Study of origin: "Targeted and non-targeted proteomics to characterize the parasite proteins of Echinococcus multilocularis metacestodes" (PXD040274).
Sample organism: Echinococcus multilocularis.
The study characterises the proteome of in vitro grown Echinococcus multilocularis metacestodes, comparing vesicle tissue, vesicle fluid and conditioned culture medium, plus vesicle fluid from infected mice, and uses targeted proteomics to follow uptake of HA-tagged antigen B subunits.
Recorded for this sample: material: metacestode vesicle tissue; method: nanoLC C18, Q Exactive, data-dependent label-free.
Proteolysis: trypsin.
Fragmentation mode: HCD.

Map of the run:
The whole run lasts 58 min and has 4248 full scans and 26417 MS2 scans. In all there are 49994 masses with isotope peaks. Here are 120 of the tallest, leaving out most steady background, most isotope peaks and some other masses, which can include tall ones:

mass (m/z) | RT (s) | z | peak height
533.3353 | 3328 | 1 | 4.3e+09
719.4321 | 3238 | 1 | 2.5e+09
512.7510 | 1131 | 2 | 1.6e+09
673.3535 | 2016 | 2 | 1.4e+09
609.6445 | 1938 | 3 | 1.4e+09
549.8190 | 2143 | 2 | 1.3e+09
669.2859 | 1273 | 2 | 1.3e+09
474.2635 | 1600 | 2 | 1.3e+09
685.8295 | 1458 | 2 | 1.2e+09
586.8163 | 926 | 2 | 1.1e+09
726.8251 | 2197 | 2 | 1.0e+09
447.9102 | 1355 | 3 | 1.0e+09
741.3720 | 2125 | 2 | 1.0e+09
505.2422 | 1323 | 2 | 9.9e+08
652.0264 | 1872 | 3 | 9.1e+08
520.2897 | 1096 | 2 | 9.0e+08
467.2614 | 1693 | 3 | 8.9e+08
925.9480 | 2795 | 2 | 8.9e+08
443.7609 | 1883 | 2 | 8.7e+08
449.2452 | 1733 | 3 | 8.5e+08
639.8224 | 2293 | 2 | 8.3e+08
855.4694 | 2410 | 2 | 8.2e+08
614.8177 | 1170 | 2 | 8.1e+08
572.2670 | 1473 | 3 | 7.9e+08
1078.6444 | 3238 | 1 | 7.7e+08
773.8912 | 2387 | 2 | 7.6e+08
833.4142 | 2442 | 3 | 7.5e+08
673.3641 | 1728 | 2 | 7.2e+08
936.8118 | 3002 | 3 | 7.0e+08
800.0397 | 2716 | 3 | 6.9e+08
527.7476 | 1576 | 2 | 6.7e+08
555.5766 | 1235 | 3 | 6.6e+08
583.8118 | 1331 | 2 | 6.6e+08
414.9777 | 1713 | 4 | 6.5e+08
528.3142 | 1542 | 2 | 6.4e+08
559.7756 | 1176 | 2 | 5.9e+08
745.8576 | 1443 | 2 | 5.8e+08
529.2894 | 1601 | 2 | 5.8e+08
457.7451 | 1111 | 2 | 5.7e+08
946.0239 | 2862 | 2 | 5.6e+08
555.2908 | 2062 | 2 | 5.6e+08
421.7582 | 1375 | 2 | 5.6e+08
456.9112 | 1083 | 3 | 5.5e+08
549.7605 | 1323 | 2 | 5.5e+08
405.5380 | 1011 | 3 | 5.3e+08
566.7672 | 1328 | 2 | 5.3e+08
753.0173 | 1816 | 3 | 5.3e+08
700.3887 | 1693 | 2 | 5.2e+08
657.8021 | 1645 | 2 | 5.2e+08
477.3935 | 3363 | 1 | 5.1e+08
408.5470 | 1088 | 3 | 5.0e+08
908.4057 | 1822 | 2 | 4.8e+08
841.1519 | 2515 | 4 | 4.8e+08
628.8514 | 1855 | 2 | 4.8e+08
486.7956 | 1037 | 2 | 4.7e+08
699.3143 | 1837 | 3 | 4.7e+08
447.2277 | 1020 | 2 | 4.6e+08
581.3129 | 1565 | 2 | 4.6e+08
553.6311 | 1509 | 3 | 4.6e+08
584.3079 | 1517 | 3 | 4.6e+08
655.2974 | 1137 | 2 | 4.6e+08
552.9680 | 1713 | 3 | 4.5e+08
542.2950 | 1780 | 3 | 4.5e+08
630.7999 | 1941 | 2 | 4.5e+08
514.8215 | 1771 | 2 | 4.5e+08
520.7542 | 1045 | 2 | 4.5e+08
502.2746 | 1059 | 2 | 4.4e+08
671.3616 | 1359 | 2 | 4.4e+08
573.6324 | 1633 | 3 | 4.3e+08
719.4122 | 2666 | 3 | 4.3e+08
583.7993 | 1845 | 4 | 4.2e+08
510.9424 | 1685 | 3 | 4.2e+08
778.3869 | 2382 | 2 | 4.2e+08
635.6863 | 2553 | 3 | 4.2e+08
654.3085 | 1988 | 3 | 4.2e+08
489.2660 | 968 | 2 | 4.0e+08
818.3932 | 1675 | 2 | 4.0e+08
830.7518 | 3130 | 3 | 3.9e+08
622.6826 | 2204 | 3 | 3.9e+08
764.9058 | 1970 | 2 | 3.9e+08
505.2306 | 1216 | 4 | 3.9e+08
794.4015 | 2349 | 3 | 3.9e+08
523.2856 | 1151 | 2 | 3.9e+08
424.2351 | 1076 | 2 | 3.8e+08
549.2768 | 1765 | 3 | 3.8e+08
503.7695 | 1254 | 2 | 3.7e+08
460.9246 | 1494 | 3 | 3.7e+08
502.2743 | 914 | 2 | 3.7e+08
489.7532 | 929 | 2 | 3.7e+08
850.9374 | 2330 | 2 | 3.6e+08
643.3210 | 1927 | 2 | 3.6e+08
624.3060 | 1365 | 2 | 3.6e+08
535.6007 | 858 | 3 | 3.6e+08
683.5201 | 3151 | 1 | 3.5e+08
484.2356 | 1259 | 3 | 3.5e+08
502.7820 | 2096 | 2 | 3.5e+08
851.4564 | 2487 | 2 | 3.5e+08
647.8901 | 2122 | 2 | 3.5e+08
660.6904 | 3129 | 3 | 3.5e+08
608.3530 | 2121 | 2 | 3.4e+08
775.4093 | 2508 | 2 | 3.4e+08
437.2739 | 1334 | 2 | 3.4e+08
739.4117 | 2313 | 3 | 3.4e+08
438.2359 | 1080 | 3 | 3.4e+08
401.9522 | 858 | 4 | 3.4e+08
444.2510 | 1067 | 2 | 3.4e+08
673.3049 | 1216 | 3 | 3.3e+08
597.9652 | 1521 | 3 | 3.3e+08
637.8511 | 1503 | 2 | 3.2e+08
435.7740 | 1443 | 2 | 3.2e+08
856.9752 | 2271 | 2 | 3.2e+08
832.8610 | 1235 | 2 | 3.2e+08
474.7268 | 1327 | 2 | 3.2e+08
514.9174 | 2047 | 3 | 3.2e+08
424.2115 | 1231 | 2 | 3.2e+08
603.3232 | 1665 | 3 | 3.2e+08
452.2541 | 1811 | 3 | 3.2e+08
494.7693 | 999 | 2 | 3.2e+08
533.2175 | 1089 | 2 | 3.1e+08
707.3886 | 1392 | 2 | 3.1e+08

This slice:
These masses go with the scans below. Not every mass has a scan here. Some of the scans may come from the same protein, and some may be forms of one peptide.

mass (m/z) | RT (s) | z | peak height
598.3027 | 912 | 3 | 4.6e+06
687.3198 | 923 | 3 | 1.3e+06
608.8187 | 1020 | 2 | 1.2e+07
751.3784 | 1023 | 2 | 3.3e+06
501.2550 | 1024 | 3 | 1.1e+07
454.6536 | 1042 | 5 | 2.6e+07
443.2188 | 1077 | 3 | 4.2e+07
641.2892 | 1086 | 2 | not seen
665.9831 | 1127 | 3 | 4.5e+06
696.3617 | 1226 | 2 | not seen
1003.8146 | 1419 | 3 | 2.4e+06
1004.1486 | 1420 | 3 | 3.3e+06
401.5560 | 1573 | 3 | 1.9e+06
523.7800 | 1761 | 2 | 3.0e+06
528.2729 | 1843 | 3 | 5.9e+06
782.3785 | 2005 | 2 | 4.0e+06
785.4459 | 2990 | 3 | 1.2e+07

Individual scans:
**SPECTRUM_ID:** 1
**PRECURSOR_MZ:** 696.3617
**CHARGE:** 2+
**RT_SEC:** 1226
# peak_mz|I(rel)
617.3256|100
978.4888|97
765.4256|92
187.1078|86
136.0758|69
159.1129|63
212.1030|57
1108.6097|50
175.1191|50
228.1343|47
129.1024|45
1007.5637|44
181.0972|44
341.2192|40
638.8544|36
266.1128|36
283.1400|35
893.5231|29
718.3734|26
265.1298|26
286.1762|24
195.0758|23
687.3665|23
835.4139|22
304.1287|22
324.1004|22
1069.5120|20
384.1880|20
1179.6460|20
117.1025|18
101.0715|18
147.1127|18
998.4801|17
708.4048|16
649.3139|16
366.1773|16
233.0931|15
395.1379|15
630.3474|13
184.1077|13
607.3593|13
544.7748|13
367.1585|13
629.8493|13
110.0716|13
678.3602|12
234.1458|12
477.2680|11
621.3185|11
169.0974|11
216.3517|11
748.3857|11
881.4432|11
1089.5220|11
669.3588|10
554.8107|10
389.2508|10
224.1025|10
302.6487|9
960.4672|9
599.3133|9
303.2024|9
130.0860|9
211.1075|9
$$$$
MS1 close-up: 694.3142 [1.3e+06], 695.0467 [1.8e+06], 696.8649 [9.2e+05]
What it could be: {"SVVQPYTPGQTSK": "firm"}
Marked peaks: 617.3256 = y6; 978.4888 = y9; 187.1078 = b2; 136.0758 = Imm-Y; 159.1129 = a2; 129.1024 = y1-18; 718.3734 = y7; 286.1762 = b3; 101.0715 = Imm-Q; 147.1127 = y1; 544.7748 = y10-18^2+; 234.1458 = y2; 169.0974 = b2-18; 881.4432 = y8; 1089.5220 = y10-17; 599.3133 = y6-18; 130.0860 = y1-17
Probable second peptide in the scan: NPATNKGTAFTIR (2+, m/z 695.87): 175.1191 = y1; 212.1030 = b2; 283.1400 = b3; 384.1880 = b4; 389.2508 = y3; 607.3593 = y5; 708.4048 = y6; 765.4256 = y7; 893.5231 = y8; 1007.5637 = y9; 1108.6097 = y10; 1179.6460 = y11

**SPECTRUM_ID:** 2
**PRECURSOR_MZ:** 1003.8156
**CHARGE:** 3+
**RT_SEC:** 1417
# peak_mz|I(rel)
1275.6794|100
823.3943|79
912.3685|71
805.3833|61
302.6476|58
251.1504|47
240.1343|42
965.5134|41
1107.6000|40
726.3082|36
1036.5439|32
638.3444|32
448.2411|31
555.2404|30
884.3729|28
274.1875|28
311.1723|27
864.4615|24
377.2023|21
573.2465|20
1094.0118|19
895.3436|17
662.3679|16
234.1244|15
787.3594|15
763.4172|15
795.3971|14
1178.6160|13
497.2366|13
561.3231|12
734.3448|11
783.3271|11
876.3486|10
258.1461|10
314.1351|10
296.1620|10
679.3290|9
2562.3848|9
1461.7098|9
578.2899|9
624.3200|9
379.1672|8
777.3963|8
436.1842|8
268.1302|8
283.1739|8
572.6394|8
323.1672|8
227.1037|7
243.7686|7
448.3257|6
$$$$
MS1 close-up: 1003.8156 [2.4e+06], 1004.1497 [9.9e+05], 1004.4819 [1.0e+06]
What it could be: {"LHPESTSAPPTSNGGDGEPAAATTTTIATEK": "good"}
Marked peaks: 1275.6794 = y13; 823.3943 = b8; 805.3833 = b8-18; 251.1504 = b2; 240.1343 = internal PAA; 965.5134 = y9; 1107.6000 = y11; 1036.5439 = y10; 638.3444 = y13^2+; 448.2411 = y4; 311.1723 = internal PAAA; 864.4615 = y8; 377.2023 = y3; 573.2465 = internal PESTSA; 1094.0118 = y23^2+; 662.3679 = y6; 763.4172 = y7; 795.3971 = a8; 1178.6160 = y12; 497.2366 = internal PPTSN; 561.3231 = y5; 734.3448 = b7-18; 258.1461 = y2-18; 314.1351 = internal PES; 296.1620 = internal PPT; 227.1037 = internal PE

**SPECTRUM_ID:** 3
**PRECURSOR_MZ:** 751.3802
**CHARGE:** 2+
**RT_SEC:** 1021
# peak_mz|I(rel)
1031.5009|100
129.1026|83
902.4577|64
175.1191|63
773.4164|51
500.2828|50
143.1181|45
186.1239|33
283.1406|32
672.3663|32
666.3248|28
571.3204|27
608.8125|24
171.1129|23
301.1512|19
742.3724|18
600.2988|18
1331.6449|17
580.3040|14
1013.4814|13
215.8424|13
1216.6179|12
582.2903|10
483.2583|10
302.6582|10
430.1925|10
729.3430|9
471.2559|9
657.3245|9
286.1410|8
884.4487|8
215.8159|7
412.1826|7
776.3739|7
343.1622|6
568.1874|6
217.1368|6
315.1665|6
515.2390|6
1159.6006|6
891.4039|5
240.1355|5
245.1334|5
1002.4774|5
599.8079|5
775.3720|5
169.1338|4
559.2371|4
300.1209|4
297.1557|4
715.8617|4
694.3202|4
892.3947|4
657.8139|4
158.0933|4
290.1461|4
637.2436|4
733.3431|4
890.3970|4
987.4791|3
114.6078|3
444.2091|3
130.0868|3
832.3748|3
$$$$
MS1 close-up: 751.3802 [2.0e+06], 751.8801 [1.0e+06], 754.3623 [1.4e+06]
What it could be: {"AVDGKEETTAPIDR": "firm"}
Marked peaks: 1031.5009 = y9; 902.4577 = y8; 175.1191 = y1; 773.4164 = y7; 500.2828 = y4; 143.1181 = a2; 186.1239 = internal GK; 672.3663 = y6; 666.3248 = y12^2+; 571.3204 = y5; 608.8125 = y11^2+; 171.1129 = b2; 301.1512 = internal DGK; 742.3724 = precursor-18^2+; 600.2988 = b6; 1331.6449 = y12; 580.3040 = y10^2+; 1013.4814 = y9-18; 1216.6179 = y11; 582.2903 = b6-18; 483.2583 = y4-17; 430.1925 = internal DGKE; 729.3430 = b7; 471.2559 = b5; 657.3245 = y12-18^2+; 286.1410 = b3; 884.4487 = y8-18; 343.1622 = b4; 315.1665 = a4; 1159.6006 = y10; 1002.4774 = b10; 599.8079 = y11-18^2+; 715.8617 = y13^2+; 657.8139 = y12-17^2+; 158.0933 = y1-17; 290.1461 = y2; 444.2091 = internal GKEE

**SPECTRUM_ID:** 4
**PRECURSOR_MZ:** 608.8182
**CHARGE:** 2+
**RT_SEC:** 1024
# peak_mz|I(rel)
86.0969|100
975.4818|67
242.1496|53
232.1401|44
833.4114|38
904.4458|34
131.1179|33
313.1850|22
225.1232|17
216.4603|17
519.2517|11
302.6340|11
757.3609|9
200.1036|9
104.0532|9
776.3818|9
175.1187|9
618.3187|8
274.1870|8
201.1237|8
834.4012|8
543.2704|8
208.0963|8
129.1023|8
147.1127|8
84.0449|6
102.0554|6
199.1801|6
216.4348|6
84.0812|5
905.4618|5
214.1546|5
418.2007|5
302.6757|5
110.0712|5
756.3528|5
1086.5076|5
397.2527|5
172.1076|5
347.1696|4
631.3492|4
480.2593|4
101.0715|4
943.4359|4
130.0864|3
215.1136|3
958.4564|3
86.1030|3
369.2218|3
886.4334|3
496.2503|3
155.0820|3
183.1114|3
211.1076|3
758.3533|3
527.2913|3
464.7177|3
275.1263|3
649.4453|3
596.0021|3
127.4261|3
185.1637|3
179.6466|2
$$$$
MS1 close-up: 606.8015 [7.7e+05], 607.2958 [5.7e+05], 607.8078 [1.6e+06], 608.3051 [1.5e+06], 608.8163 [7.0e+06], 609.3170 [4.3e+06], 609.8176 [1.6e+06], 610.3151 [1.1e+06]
What it could be: {"IQAAGGTVTADGR": "firm"}
Marked peaks: 86.0969 = Imm-L/I; 975.4818 = y11; 242.1496 = b2; 232.1401 = y2; 833.4114 = y9; 904.4458 = y10; 313.1850 = b3; 225.1232 = b2-17; 519.2517 = y5; 200.1036 = internal QA; 776.3818 = y8; 175.1187 = y1; 618.3187 = y6; 201.1237 = internal TV; 543.2704 = y12-18^2+; 84.0449 = Imm-Q-17; 214.1546 = a2; 418.2007 = y4; 1086.5076 = y12-17; 172.1076 = internal QA-28; 347.1696 = y3; 480.2593 = b6-18; 101.0715 = Imm-Q; 215.1136 = y2-17; 958.4564 = y11-17; 886.4334 = y10-18; 183.1114 = internal TV-18

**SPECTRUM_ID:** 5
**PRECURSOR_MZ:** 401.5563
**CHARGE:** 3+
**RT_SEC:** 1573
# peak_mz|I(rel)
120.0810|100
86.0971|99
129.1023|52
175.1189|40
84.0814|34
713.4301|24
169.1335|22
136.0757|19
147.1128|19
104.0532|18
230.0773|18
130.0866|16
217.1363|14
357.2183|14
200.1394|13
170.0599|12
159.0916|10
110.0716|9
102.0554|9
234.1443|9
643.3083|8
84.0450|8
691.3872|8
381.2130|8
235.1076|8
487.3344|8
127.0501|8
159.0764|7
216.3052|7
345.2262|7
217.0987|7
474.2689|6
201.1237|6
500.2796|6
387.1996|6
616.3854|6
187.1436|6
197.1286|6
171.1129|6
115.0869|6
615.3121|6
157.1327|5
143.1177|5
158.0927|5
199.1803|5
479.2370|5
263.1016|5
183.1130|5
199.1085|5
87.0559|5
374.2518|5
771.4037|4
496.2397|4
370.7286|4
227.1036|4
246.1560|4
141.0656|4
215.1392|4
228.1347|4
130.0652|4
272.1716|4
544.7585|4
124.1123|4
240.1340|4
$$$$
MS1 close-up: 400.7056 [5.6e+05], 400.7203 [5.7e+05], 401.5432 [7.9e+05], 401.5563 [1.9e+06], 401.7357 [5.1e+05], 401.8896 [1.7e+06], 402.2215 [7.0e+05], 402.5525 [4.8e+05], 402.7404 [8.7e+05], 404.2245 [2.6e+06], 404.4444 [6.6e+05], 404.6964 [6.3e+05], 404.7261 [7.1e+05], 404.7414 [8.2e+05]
What it could be: {"FDNLPELAKR": "firm"}
Marked peaks: 120.0810 = Imm-F; 86.0971 = Imm-L/I; 175.1189 = y1; 84.0814 = Imm-K-17; 713.4301 = y6; 357.2183 = y6^2+; 102.0554 = Imm-E; 84.0450 = Imm-E-18; 235.1076 = a2; 487.3344 = y4; 158.0927 = y1-17; 263.1016 = b2; 87.0559 = Imm-N; 374.2518 = y3
Probable second peptide in the scan: IMGEKFDFSK (3+, m/z 401.20): 147.1128 = y1; 234.1443 = y2; 381.2130 = y3; 496.2397 = y4; 643.3083 = y5; 771.4037 = y6

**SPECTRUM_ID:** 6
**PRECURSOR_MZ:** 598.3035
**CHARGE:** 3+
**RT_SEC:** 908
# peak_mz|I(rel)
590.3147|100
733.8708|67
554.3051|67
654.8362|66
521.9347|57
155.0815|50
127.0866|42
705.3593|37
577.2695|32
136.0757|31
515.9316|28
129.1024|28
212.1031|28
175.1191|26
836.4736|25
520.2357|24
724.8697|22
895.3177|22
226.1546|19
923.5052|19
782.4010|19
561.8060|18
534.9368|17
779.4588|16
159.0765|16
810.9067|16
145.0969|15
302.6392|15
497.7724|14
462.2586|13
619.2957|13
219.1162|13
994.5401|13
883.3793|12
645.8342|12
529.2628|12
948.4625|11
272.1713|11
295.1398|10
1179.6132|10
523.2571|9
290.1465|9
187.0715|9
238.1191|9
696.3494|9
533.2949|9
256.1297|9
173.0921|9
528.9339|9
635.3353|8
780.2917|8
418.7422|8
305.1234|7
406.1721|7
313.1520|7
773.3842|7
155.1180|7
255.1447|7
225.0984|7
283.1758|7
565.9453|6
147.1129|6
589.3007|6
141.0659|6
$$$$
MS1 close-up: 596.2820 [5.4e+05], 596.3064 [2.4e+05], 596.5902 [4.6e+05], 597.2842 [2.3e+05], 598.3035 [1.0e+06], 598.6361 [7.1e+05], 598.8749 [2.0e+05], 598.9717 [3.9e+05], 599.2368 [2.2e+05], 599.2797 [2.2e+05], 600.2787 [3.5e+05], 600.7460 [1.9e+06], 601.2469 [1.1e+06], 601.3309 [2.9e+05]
What it could be: {"ATGPGTEGGAASGPKPGQPR": "firm"}
Marked peaks: 590.3147 = y13^2+; 733.8708 = y16^2+; 554.3051 = y5; 654.8362 = y14^2+; 521.9347 = y17^3+; 155.0815 = b2-18; 705.3593 = y15^2+; 212.1031 = b3-18; 175.1191 = y1; 836.4736 = y8; 724.8697 = y16-18^2+; 226.1546 = internal PK; 923.5052 = y9; 782.4010 = y17^2+; 561.8060 = y12^2+; 779.4588 = y7; 159.0765 = internal TG; 810.9067 = y18^2+; 145.0969 = a2; 497.7724 = y10^2+; 462.2586 = y9^2+; 994.5401 = y10; 645.8342 = y14-18^2+; 272.1713 = y2; 1179.6132 = y13; 187.0715 = internal EG; 238.1191 = internal TGP-18; 696.3494 = y15-18^2+; 533.2949 = y11^2+; 256.1297 = internal TGP; 173.0921 = b2; 418.7422 = y8^2+; 313.1520 = internal TGPG; 773.3842 = y17-18^2+; 255.1447 = y2-17; 283.1758 = internal GPK; 141.0659 = internal TG-18

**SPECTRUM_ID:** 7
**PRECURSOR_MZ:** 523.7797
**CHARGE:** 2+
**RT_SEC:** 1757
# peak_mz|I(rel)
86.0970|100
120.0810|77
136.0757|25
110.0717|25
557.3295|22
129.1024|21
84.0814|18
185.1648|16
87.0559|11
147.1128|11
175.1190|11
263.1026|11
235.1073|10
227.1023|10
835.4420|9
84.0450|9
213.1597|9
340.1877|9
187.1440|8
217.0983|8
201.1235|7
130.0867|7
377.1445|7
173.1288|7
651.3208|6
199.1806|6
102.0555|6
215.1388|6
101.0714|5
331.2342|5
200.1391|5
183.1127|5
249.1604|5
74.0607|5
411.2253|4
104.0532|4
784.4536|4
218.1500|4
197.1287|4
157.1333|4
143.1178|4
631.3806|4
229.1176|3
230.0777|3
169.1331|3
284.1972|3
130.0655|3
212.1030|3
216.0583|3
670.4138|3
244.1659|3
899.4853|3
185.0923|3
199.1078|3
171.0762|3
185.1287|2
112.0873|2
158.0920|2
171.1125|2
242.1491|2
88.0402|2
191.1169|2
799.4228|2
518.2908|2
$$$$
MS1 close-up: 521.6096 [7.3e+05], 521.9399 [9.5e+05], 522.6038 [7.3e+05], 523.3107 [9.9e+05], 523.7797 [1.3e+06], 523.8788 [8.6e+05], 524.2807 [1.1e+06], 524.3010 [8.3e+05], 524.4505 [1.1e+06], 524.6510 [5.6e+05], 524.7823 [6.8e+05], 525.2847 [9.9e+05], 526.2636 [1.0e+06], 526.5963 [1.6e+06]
Against scan 5, the neutral mass is about 156.10 Da lighter. Recurring here: that scan's b2. Moved by the same mass: that scan's y3 to 218.1500 (y2 here), y4 to 331.2342 (y3 here), y6 to 557.3295 (y5 here).
What it could be: {"FDNLPELAK": "firm"}
Marked peaks: 86.0970 = Imm-L/I; 120.0810 = Imm-F; 557.3295 = y5; 129.1024 = y1-18; 84.0814 = Imm-K-17; 87.0559 = Imm-N; 147.1128 = y1; 263.1026 = b2; 235.1073 = a2; 227.1023 = internal PE; 84.0450 = Imm-E-18; 340.1877 = internal LPE; 201.1235 = y2-17; 130.0867 = y1-17; 377.1445 = b3; 102.0555 = Imm-E; 331.2342 = y3; 200.1391 = y2-18; 411.2253 = internal PELA; 784.4536 = y7; 218.1500 = y2; 157.1333 = internal LA-28; 230.0777 = internal DN; 670.4138 = y6; 899.4853 = y8; 199.1078 = internal PE-28; 185.1287 = internal LA; 88.0402 = Imm-D

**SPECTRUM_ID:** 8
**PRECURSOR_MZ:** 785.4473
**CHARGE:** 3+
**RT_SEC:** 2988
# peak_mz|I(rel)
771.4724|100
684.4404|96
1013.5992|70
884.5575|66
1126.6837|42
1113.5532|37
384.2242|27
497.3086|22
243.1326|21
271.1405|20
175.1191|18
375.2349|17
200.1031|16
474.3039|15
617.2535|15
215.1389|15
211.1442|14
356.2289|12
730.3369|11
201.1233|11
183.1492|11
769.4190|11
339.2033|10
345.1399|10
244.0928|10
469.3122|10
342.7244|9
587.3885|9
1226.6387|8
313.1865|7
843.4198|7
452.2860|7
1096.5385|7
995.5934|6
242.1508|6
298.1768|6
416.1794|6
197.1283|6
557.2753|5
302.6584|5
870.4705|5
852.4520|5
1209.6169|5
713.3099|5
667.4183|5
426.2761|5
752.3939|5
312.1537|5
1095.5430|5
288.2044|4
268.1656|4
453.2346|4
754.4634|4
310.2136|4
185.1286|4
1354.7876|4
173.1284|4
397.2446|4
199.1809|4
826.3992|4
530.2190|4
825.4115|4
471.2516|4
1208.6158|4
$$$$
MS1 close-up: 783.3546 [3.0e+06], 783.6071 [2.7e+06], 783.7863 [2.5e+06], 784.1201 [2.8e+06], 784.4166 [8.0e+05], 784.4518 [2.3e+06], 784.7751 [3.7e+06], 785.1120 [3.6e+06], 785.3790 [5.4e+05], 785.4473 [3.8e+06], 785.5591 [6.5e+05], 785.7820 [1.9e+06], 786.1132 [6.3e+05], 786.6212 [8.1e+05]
What it could be: no peptide assigned

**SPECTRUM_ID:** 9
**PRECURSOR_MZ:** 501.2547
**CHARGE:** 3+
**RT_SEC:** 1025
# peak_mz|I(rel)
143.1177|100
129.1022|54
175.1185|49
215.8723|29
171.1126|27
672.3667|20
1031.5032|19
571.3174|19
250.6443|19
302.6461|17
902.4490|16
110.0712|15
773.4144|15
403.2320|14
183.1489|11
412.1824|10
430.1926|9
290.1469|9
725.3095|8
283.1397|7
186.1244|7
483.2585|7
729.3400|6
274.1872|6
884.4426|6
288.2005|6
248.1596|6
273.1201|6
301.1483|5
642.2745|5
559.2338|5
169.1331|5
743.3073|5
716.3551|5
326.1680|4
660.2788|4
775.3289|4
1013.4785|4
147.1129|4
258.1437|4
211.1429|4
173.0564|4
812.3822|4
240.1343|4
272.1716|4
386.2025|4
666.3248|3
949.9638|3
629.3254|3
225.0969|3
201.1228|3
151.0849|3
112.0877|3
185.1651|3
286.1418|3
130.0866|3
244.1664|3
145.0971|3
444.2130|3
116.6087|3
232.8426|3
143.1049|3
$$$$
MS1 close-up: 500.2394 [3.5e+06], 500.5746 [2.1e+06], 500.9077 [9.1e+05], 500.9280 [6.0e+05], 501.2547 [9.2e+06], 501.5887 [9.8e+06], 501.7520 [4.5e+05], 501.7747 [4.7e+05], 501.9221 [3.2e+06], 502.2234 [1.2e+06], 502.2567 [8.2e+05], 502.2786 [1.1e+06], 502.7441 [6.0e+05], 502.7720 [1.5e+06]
Same neutral mass as scan 3, in a different charge state and at about the same time. The peaks in common include scan 3's y1, y2, y5, y6, y7, y8, y9 and y12^2+.
What it could be: {"AVDGKEETTAPIDR": "firm"}
Marked peaks: 143.1177 = a2; 175.1185 = y1; 171.1126 = b2; 672.3667 = y6; 1031.5032 = y9; 571.3174 = y5; 250.6443 = y4^2+; 902.4490 = y8; 773.4144 = y7; 403.2320 = y3; 183.1489 = internal PI-28; 430.1926 = internal DGKE; 290.1469 = y2; 186.1244 = internal GK; 483.2585 = y4-17; 729.3400 = b7; 884.4426 = y8-18; 273.1201 = y2-17; 301.1483 = internal DGK; 326.1680 = internal PID; 1013.4785 = y9-18; 258.1437 = a3; 211.1429 = internal PI; 173.0564 = internal DG; 812.3822 = b8-18; 386.2025 = y3-17; 666.3248 = y12^2+; 112.0877 = Imm-R-17; 286.1418 = b3

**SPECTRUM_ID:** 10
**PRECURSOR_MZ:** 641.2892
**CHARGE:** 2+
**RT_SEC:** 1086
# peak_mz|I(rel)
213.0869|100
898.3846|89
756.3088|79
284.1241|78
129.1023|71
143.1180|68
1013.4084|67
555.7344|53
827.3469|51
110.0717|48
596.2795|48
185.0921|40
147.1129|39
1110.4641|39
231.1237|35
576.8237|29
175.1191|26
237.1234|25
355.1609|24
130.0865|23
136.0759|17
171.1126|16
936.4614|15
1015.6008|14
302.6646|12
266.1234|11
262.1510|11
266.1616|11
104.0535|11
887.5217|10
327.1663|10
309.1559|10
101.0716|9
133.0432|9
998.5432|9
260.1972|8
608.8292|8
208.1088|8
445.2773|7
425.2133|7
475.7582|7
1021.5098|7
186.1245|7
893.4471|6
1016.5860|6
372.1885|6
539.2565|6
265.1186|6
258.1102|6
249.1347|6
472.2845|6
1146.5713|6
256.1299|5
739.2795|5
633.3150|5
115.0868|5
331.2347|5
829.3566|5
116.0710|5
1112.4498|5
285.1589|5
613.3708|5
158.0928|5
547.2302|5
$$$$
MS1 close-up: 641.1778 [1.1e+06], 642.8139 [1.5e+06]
What it could be: {"AVPDAAC[Carbamidomethyl]GNYSR selected as M+1": "firm"}
Marked peaks: 213.0869 = internal PD; 898.3846 = y8; 756.3088 = y6; 284.1241 = internal PDA; 143.1180 = a2; 1013.4084 = y9; 555.7344 = y10^2+; 827.3469 = y7; 596.2795 = y5; 185.0921 = internal PD-28; 1110.4641 = y10; 175.1191 = y1; 355.1609 = internal PDAA; 136.0759 = Imm-Y; 171.1126 = b2; 262.1510 = y2; 133.0432 = Imm-C(cam); 425.2133 = y3; 539.2565 = y4; 258.1102 = internal DAA; 739.2795 = y6-17; 158.0928 = y1-17

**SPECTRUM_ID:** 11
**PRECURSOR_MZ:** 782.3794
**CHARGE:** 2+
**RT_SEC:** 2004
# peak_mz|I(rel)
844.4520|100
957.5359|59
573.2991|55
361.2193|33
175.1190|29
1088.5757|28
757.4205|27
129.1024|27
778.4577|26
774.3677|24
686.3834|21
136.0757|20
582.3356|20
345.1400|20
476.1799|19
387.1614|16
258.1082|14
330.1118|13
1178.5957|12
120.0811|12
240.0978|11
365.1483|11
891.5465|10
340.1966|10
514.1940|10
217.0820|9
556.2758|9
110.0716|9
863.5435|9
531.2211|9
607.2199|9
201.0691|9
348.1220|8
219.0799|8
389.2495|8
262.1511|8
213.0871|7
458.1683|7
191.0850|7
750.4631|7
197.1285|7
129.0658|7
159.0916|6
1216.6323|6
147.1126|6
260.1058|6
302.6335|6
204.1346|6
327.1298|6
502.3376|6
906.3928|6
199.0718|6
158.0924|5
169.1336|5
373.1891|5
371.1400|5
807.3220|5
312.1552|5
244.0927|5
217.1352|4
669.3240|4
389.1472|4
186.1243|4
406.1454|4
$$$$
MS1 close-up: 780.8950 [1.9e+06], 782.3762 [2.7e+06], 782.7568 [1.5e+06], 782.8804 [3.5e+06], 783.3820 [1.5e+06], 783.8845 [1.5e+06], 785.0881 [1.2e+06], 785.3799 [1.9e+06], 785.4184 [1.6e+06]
What it could be: {"MSEQMISALPDVSR": "firm"}
Marked peaks: 844.4520 = y8; 957.5359 = y9; 573.2991 = y5; 361.2193 = y3; 175.1190 = y1; 1088.5757 = y10; 757.4205 = y7; 686.3834 = y6; 345.1400 = internal SEQ; 476.1799 = b4; 258.1082 = internal EQ; 330.1118 = b3-18; 240.0978 = internal EQ-18; 217.0820 = internal SE; 556.2758 = y5-17; 607.2199 = b5; 201.0691 = b2-18; 348.1220 = b3; 219.0799 = b2; 262.1511 = y2; 213.0871 = internal PD; 458.1683 = b4-18; 191.0850 = a2; 1216.6323 = y11; 260.1058 = internal QM; 327.1298 = internal SEQ-18; 199.0718 = internal SE-18; 158.0924 = y1-17; 373.1891 = internal QMI; 371.1400 = internal EQM-18; 312.1552 = internal PDV; 389.1472 = internal EQM

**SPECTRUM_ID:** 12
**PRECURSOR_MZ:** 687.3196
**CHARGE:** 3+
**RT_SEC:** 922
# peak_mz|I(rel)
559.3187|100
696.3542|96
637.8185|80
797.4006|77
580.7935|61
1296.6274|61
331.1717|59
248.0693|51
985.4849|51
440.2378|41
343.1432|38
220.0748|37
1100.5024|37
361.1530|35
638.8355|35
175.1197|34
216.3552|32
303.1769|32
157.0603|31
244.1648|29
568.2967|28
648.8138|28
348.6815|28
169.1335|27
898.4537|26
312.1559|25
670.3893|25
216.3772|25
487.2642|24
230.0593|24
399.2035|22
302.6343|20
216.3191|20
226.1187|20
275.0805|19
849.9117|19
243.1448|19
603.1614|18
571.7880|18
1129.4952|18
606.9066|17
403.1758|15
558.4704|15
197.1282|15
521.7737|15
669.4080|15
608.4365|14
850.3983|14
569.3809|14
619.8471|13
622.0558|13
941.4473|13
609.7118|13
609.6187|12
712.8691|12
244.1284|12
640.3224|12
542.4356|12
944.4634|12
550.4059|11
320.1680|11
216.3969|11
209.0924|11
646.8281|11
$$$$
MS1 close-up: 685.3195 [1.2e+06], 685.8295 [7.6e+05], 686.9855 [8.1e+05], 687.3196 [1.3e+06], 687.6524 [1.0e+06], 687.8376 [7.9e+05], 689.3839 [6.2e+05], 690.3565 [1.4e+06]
What it could be: {"C[Carbamidomethyl]SLC[Carbamidomethyl]NKPVDSTTGAQHQR selected as M+1": "firm"}
Marked peaks: 696.3542 = y6; 797.4006 = y7; 1296.6274 = y12; 248.0693 = b2; 985.4849 = y9; 440.2378 = y3; 343.1432 = b3-18; 220.0748 = a2; 1100.5024 = y10; 361.1530 = b3; 175.1197 = y1; 303.1769 = y2; 568.2967 = y4; 648.8138 = y12^2+; 348.6815 = y6^2+; 169.1335 = internal PV-28; 898.4537 = y8; 312.1559 = internal PVD; 230.0593 = b2-18; 399.2035 = y7^2+; 275.0805 = internal C[Carbamidomethyl]N; 849.9117 = y15^2+; 243.1448 = internal NK; 403.1758 = internal C[Carbamidomethyl]NK; 197.1282 = internal PV; 941.4473 = b8-18; 712.8691 = y13^2+; 320.1680 = y5^2+

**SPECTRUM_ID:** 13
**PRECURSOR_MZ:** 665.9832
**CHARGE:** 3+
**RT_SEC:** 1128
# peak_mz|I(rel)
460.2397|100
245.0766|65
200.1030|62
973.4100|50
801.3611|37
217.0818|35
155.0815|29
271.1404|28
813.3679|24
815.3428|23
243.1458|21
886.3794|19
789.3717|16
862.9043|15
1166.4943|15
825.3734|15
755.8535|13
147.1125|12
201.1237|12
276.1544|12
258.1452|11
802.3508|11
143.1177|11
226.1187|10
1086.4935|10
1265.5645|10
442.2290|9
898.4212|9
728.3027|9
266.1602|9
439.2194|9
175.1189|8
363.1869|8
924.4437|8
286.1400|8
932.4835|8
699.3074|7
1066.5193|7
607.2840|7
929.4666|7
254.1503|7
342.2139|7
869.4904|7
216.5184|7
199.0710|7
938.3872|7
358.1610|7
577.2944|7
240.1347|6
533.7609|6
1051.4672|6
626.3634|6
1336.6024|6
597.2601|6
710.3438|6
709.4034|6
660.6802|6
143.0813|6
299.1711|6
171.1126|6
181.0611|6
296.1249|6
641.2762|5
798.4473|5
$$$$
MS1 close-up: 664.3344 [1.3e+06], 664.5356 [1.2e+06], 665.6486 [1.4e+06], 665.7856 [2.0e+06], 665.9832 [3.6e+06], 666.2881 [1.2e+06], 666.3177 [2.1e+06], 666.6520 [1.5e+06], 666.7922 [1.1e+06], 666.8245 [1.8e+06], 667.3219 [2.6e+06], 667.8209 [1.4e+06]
What it could be: {"AGAAVDLSEDHKPEDPSEK selected as M+1": "firm"}
Marked peaks: 460.2397 = y4; 200.1030 = b3; 801.3611 = y7; 271.1404 = b4; 813.3679 = y14^2+; 243.1458 = a4; 862.9043 = y15^2+; 755.8535 = y13^2+; 147.1125 = y1; 276.1544 = y2; 258.1452 = y2-18; 442.2290 = y4-18; 898.4212 = y16^2+; 363.1869 = y3; 286.1400 = internal AVD; 699.3074 = y12^2+; 1066.5193 = y9; 533.7609 = y9^2+; 299.1711 = internal GAAV

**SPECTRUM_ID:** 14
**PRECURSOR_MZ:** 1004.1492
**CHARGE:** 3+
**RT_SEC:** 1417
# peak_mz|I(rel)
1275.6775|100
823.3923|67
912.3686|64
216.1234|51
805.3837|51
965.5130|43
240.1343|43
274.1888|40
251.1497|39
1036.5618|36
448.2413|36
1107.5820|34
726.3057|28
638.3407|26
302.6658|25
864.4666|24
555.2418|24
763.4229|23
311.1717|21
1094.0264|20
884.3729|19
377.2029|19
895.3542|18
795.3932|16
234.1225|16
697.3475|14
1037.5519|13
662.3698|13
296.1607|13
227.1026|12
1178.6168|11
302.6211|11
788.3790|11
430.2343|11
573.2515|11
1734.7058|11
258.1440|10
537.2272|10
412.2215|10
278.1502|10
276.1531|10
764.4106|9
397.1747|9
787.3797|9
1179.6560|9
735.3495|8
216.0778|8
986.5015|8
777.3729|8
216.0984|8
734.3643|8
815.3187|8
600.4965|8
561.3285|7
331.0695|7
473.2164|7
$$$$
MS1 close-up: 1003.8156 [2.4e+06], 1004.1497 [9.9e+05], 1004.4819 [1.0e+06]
What it could be: {"LHPESTSAPPTSNGGDGEPAAATTTTIATEK selected as M+1": "good"}
Marked peaks: 1275.6775 = y13; 823.3923 = b8; 805.3837 = b8-18; 965.5130 = y9; 240.1343 = internal PAA; 251.1497 = b2; 1036.5618 = y10; 448.2413 = y4; 1107.5820 = y11; 638.3407 = y13^2+; 864.4666 = y8; 763.4229 = y7; 311.1717 = internal PAAA; 1094.0264 = y23^2+; 377.2029 = y3; 795.3932 = a8; 662.3698 = y6; 296.1607 = internal PPT; 227.1026 = internal PE; 1178.6168 = y12; 430.2343 = y4-18; 573.2515 = internal PESTSA; 258.1440 = y2-18; 412.2215 = internal PAAAT; 278.1502 = internal PPT-18; 276.1531 = y2; 561.3285 = y5

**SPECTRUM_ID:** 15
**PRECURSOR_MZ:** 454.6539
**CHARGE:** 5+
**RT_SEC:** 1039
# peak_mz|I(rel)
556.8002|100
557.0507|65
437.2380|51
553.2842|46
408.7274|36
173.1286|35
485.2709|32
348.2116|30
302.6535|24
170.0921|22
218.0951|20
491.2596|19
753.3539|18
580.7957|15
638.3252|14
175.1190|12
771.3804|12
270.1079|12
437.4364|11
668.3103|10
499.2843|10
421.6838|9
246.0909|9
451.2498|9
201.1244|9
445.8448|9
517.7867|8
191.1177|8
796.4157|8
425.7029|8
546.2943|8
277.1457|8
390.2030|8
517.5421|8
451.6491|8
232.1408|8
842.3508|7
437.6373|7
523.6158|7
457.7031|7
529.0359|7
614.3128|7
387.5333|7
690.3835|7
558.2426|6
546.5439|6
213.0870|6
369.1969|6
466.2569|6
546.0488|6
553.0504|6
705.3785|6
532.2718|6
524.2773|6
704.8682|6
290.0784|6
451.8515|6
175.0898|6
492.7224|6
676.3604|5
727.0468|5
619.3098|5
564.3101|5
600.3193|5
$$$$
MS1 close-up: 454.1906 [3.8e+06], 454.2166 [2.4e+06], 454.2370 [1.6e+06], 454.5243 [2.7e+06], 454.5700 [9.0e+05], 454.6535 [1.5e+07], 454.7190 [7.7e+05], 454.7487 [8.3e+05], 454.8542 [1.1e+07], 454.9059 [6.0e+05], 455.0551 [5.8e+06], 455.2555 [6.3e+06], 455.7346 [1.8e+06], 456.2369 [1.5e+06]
What it could be: no confident match

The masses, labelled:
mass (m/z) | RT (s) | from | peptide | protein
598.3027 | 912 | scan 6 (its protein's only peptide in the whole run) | ATGPGTEGGAASGPKPGQPR | Cysteine and glycine rich protein 1 (A0A068YGD9) (rests on one peptide)
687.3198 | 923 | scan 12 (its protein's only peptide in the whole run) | C[Carbamidomethyl]SLC[Carbamidomethyl]NKPVDSTTGAQHQR selected as M+1 | Cysteine and glycine rich protein 1 (A0A068YGD9) (rests on one peptide)
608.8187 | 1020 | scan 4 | IQAAGGTVTADGR | protein-serine/threonine phosphatase (A0A068YFZ7)
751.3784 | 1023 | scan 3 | AVDGKEETTAPIDR | protein-serine/threonine phosphatase (A0A068YFZ7)
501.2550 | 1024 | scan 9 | AVDGKEETTAPIDR | protein-serine/threonine phosphatase (A0A068YFZ7)
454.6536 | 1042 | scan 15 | no label | -
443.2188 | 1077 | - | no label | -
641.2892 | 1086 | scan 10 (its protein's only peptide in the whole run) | AVPDAAC[Carbamidomethyl]GNYSR selected as M+1 | Nucleotide binding alpha beta plait (A0A068YF16) (rests on one peptide)
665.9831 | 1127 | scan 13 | AGAAVDLSEDHKPEDPSEK selected as M+1 | protein-serine/threonine phosphatase (A0A068YFZ7)
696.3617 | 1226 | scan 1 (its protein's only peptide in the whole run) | SVVQPYTPGQTSK | Nucleotide binding alpha beta plait (A0A068YF16) (rests on one peptide)
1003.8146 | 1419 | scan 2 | LHPESTSAPPTSNGGDGEPAAATTTTIATEK | protein-serine/threonine phosphatase (A0A068YFZ7)
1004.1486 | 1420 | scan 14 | LHPESTSAPPTSNGGDGEPAAATTTTIATEK selected as M+1 | protein-serine/threonine phosphatase (A0A068YFZ7)
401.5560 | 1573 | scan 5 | FDNLPELAKR | protein-serine/threonine phosphatase (A0A068YFZ7)
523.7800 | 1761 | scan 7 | FDNLPELAK | protein-serine/threonine phosphatase (A0A068YFZ7)
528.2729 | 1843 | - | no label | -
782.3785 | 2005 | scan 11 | MSEQMISALPDVSR | protein-serine/threonine phosphatase (A0A068YFZ7)
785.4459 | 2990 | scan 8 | no label | -

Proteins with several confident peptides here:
- Scans 1 and 10: 2 peptides of Nucleotide binding alpha beta plait (EmuJ_000852300, A0A068YF16). These scans cover residues 271-283 and 307-318 of its 449 residues.
- Scans 2, 3, 4, 5, 7, 9, 11, 13 and 14: 7 peptides of protein-serine/threonine phosphatase (EmuJ_001151300, A0A068YFZ7). These scans cover residues 432-450, 453-465, 489-502, 537-581 and 620-629 of its 768 residues.
- Scans 6 and 12: 2 peptides of Cysteine and glycine rich protein 1 (EmuJ_000893500, A0A068YGD9). These scans cover residues 32-49 and 80-99 of its 183 residues.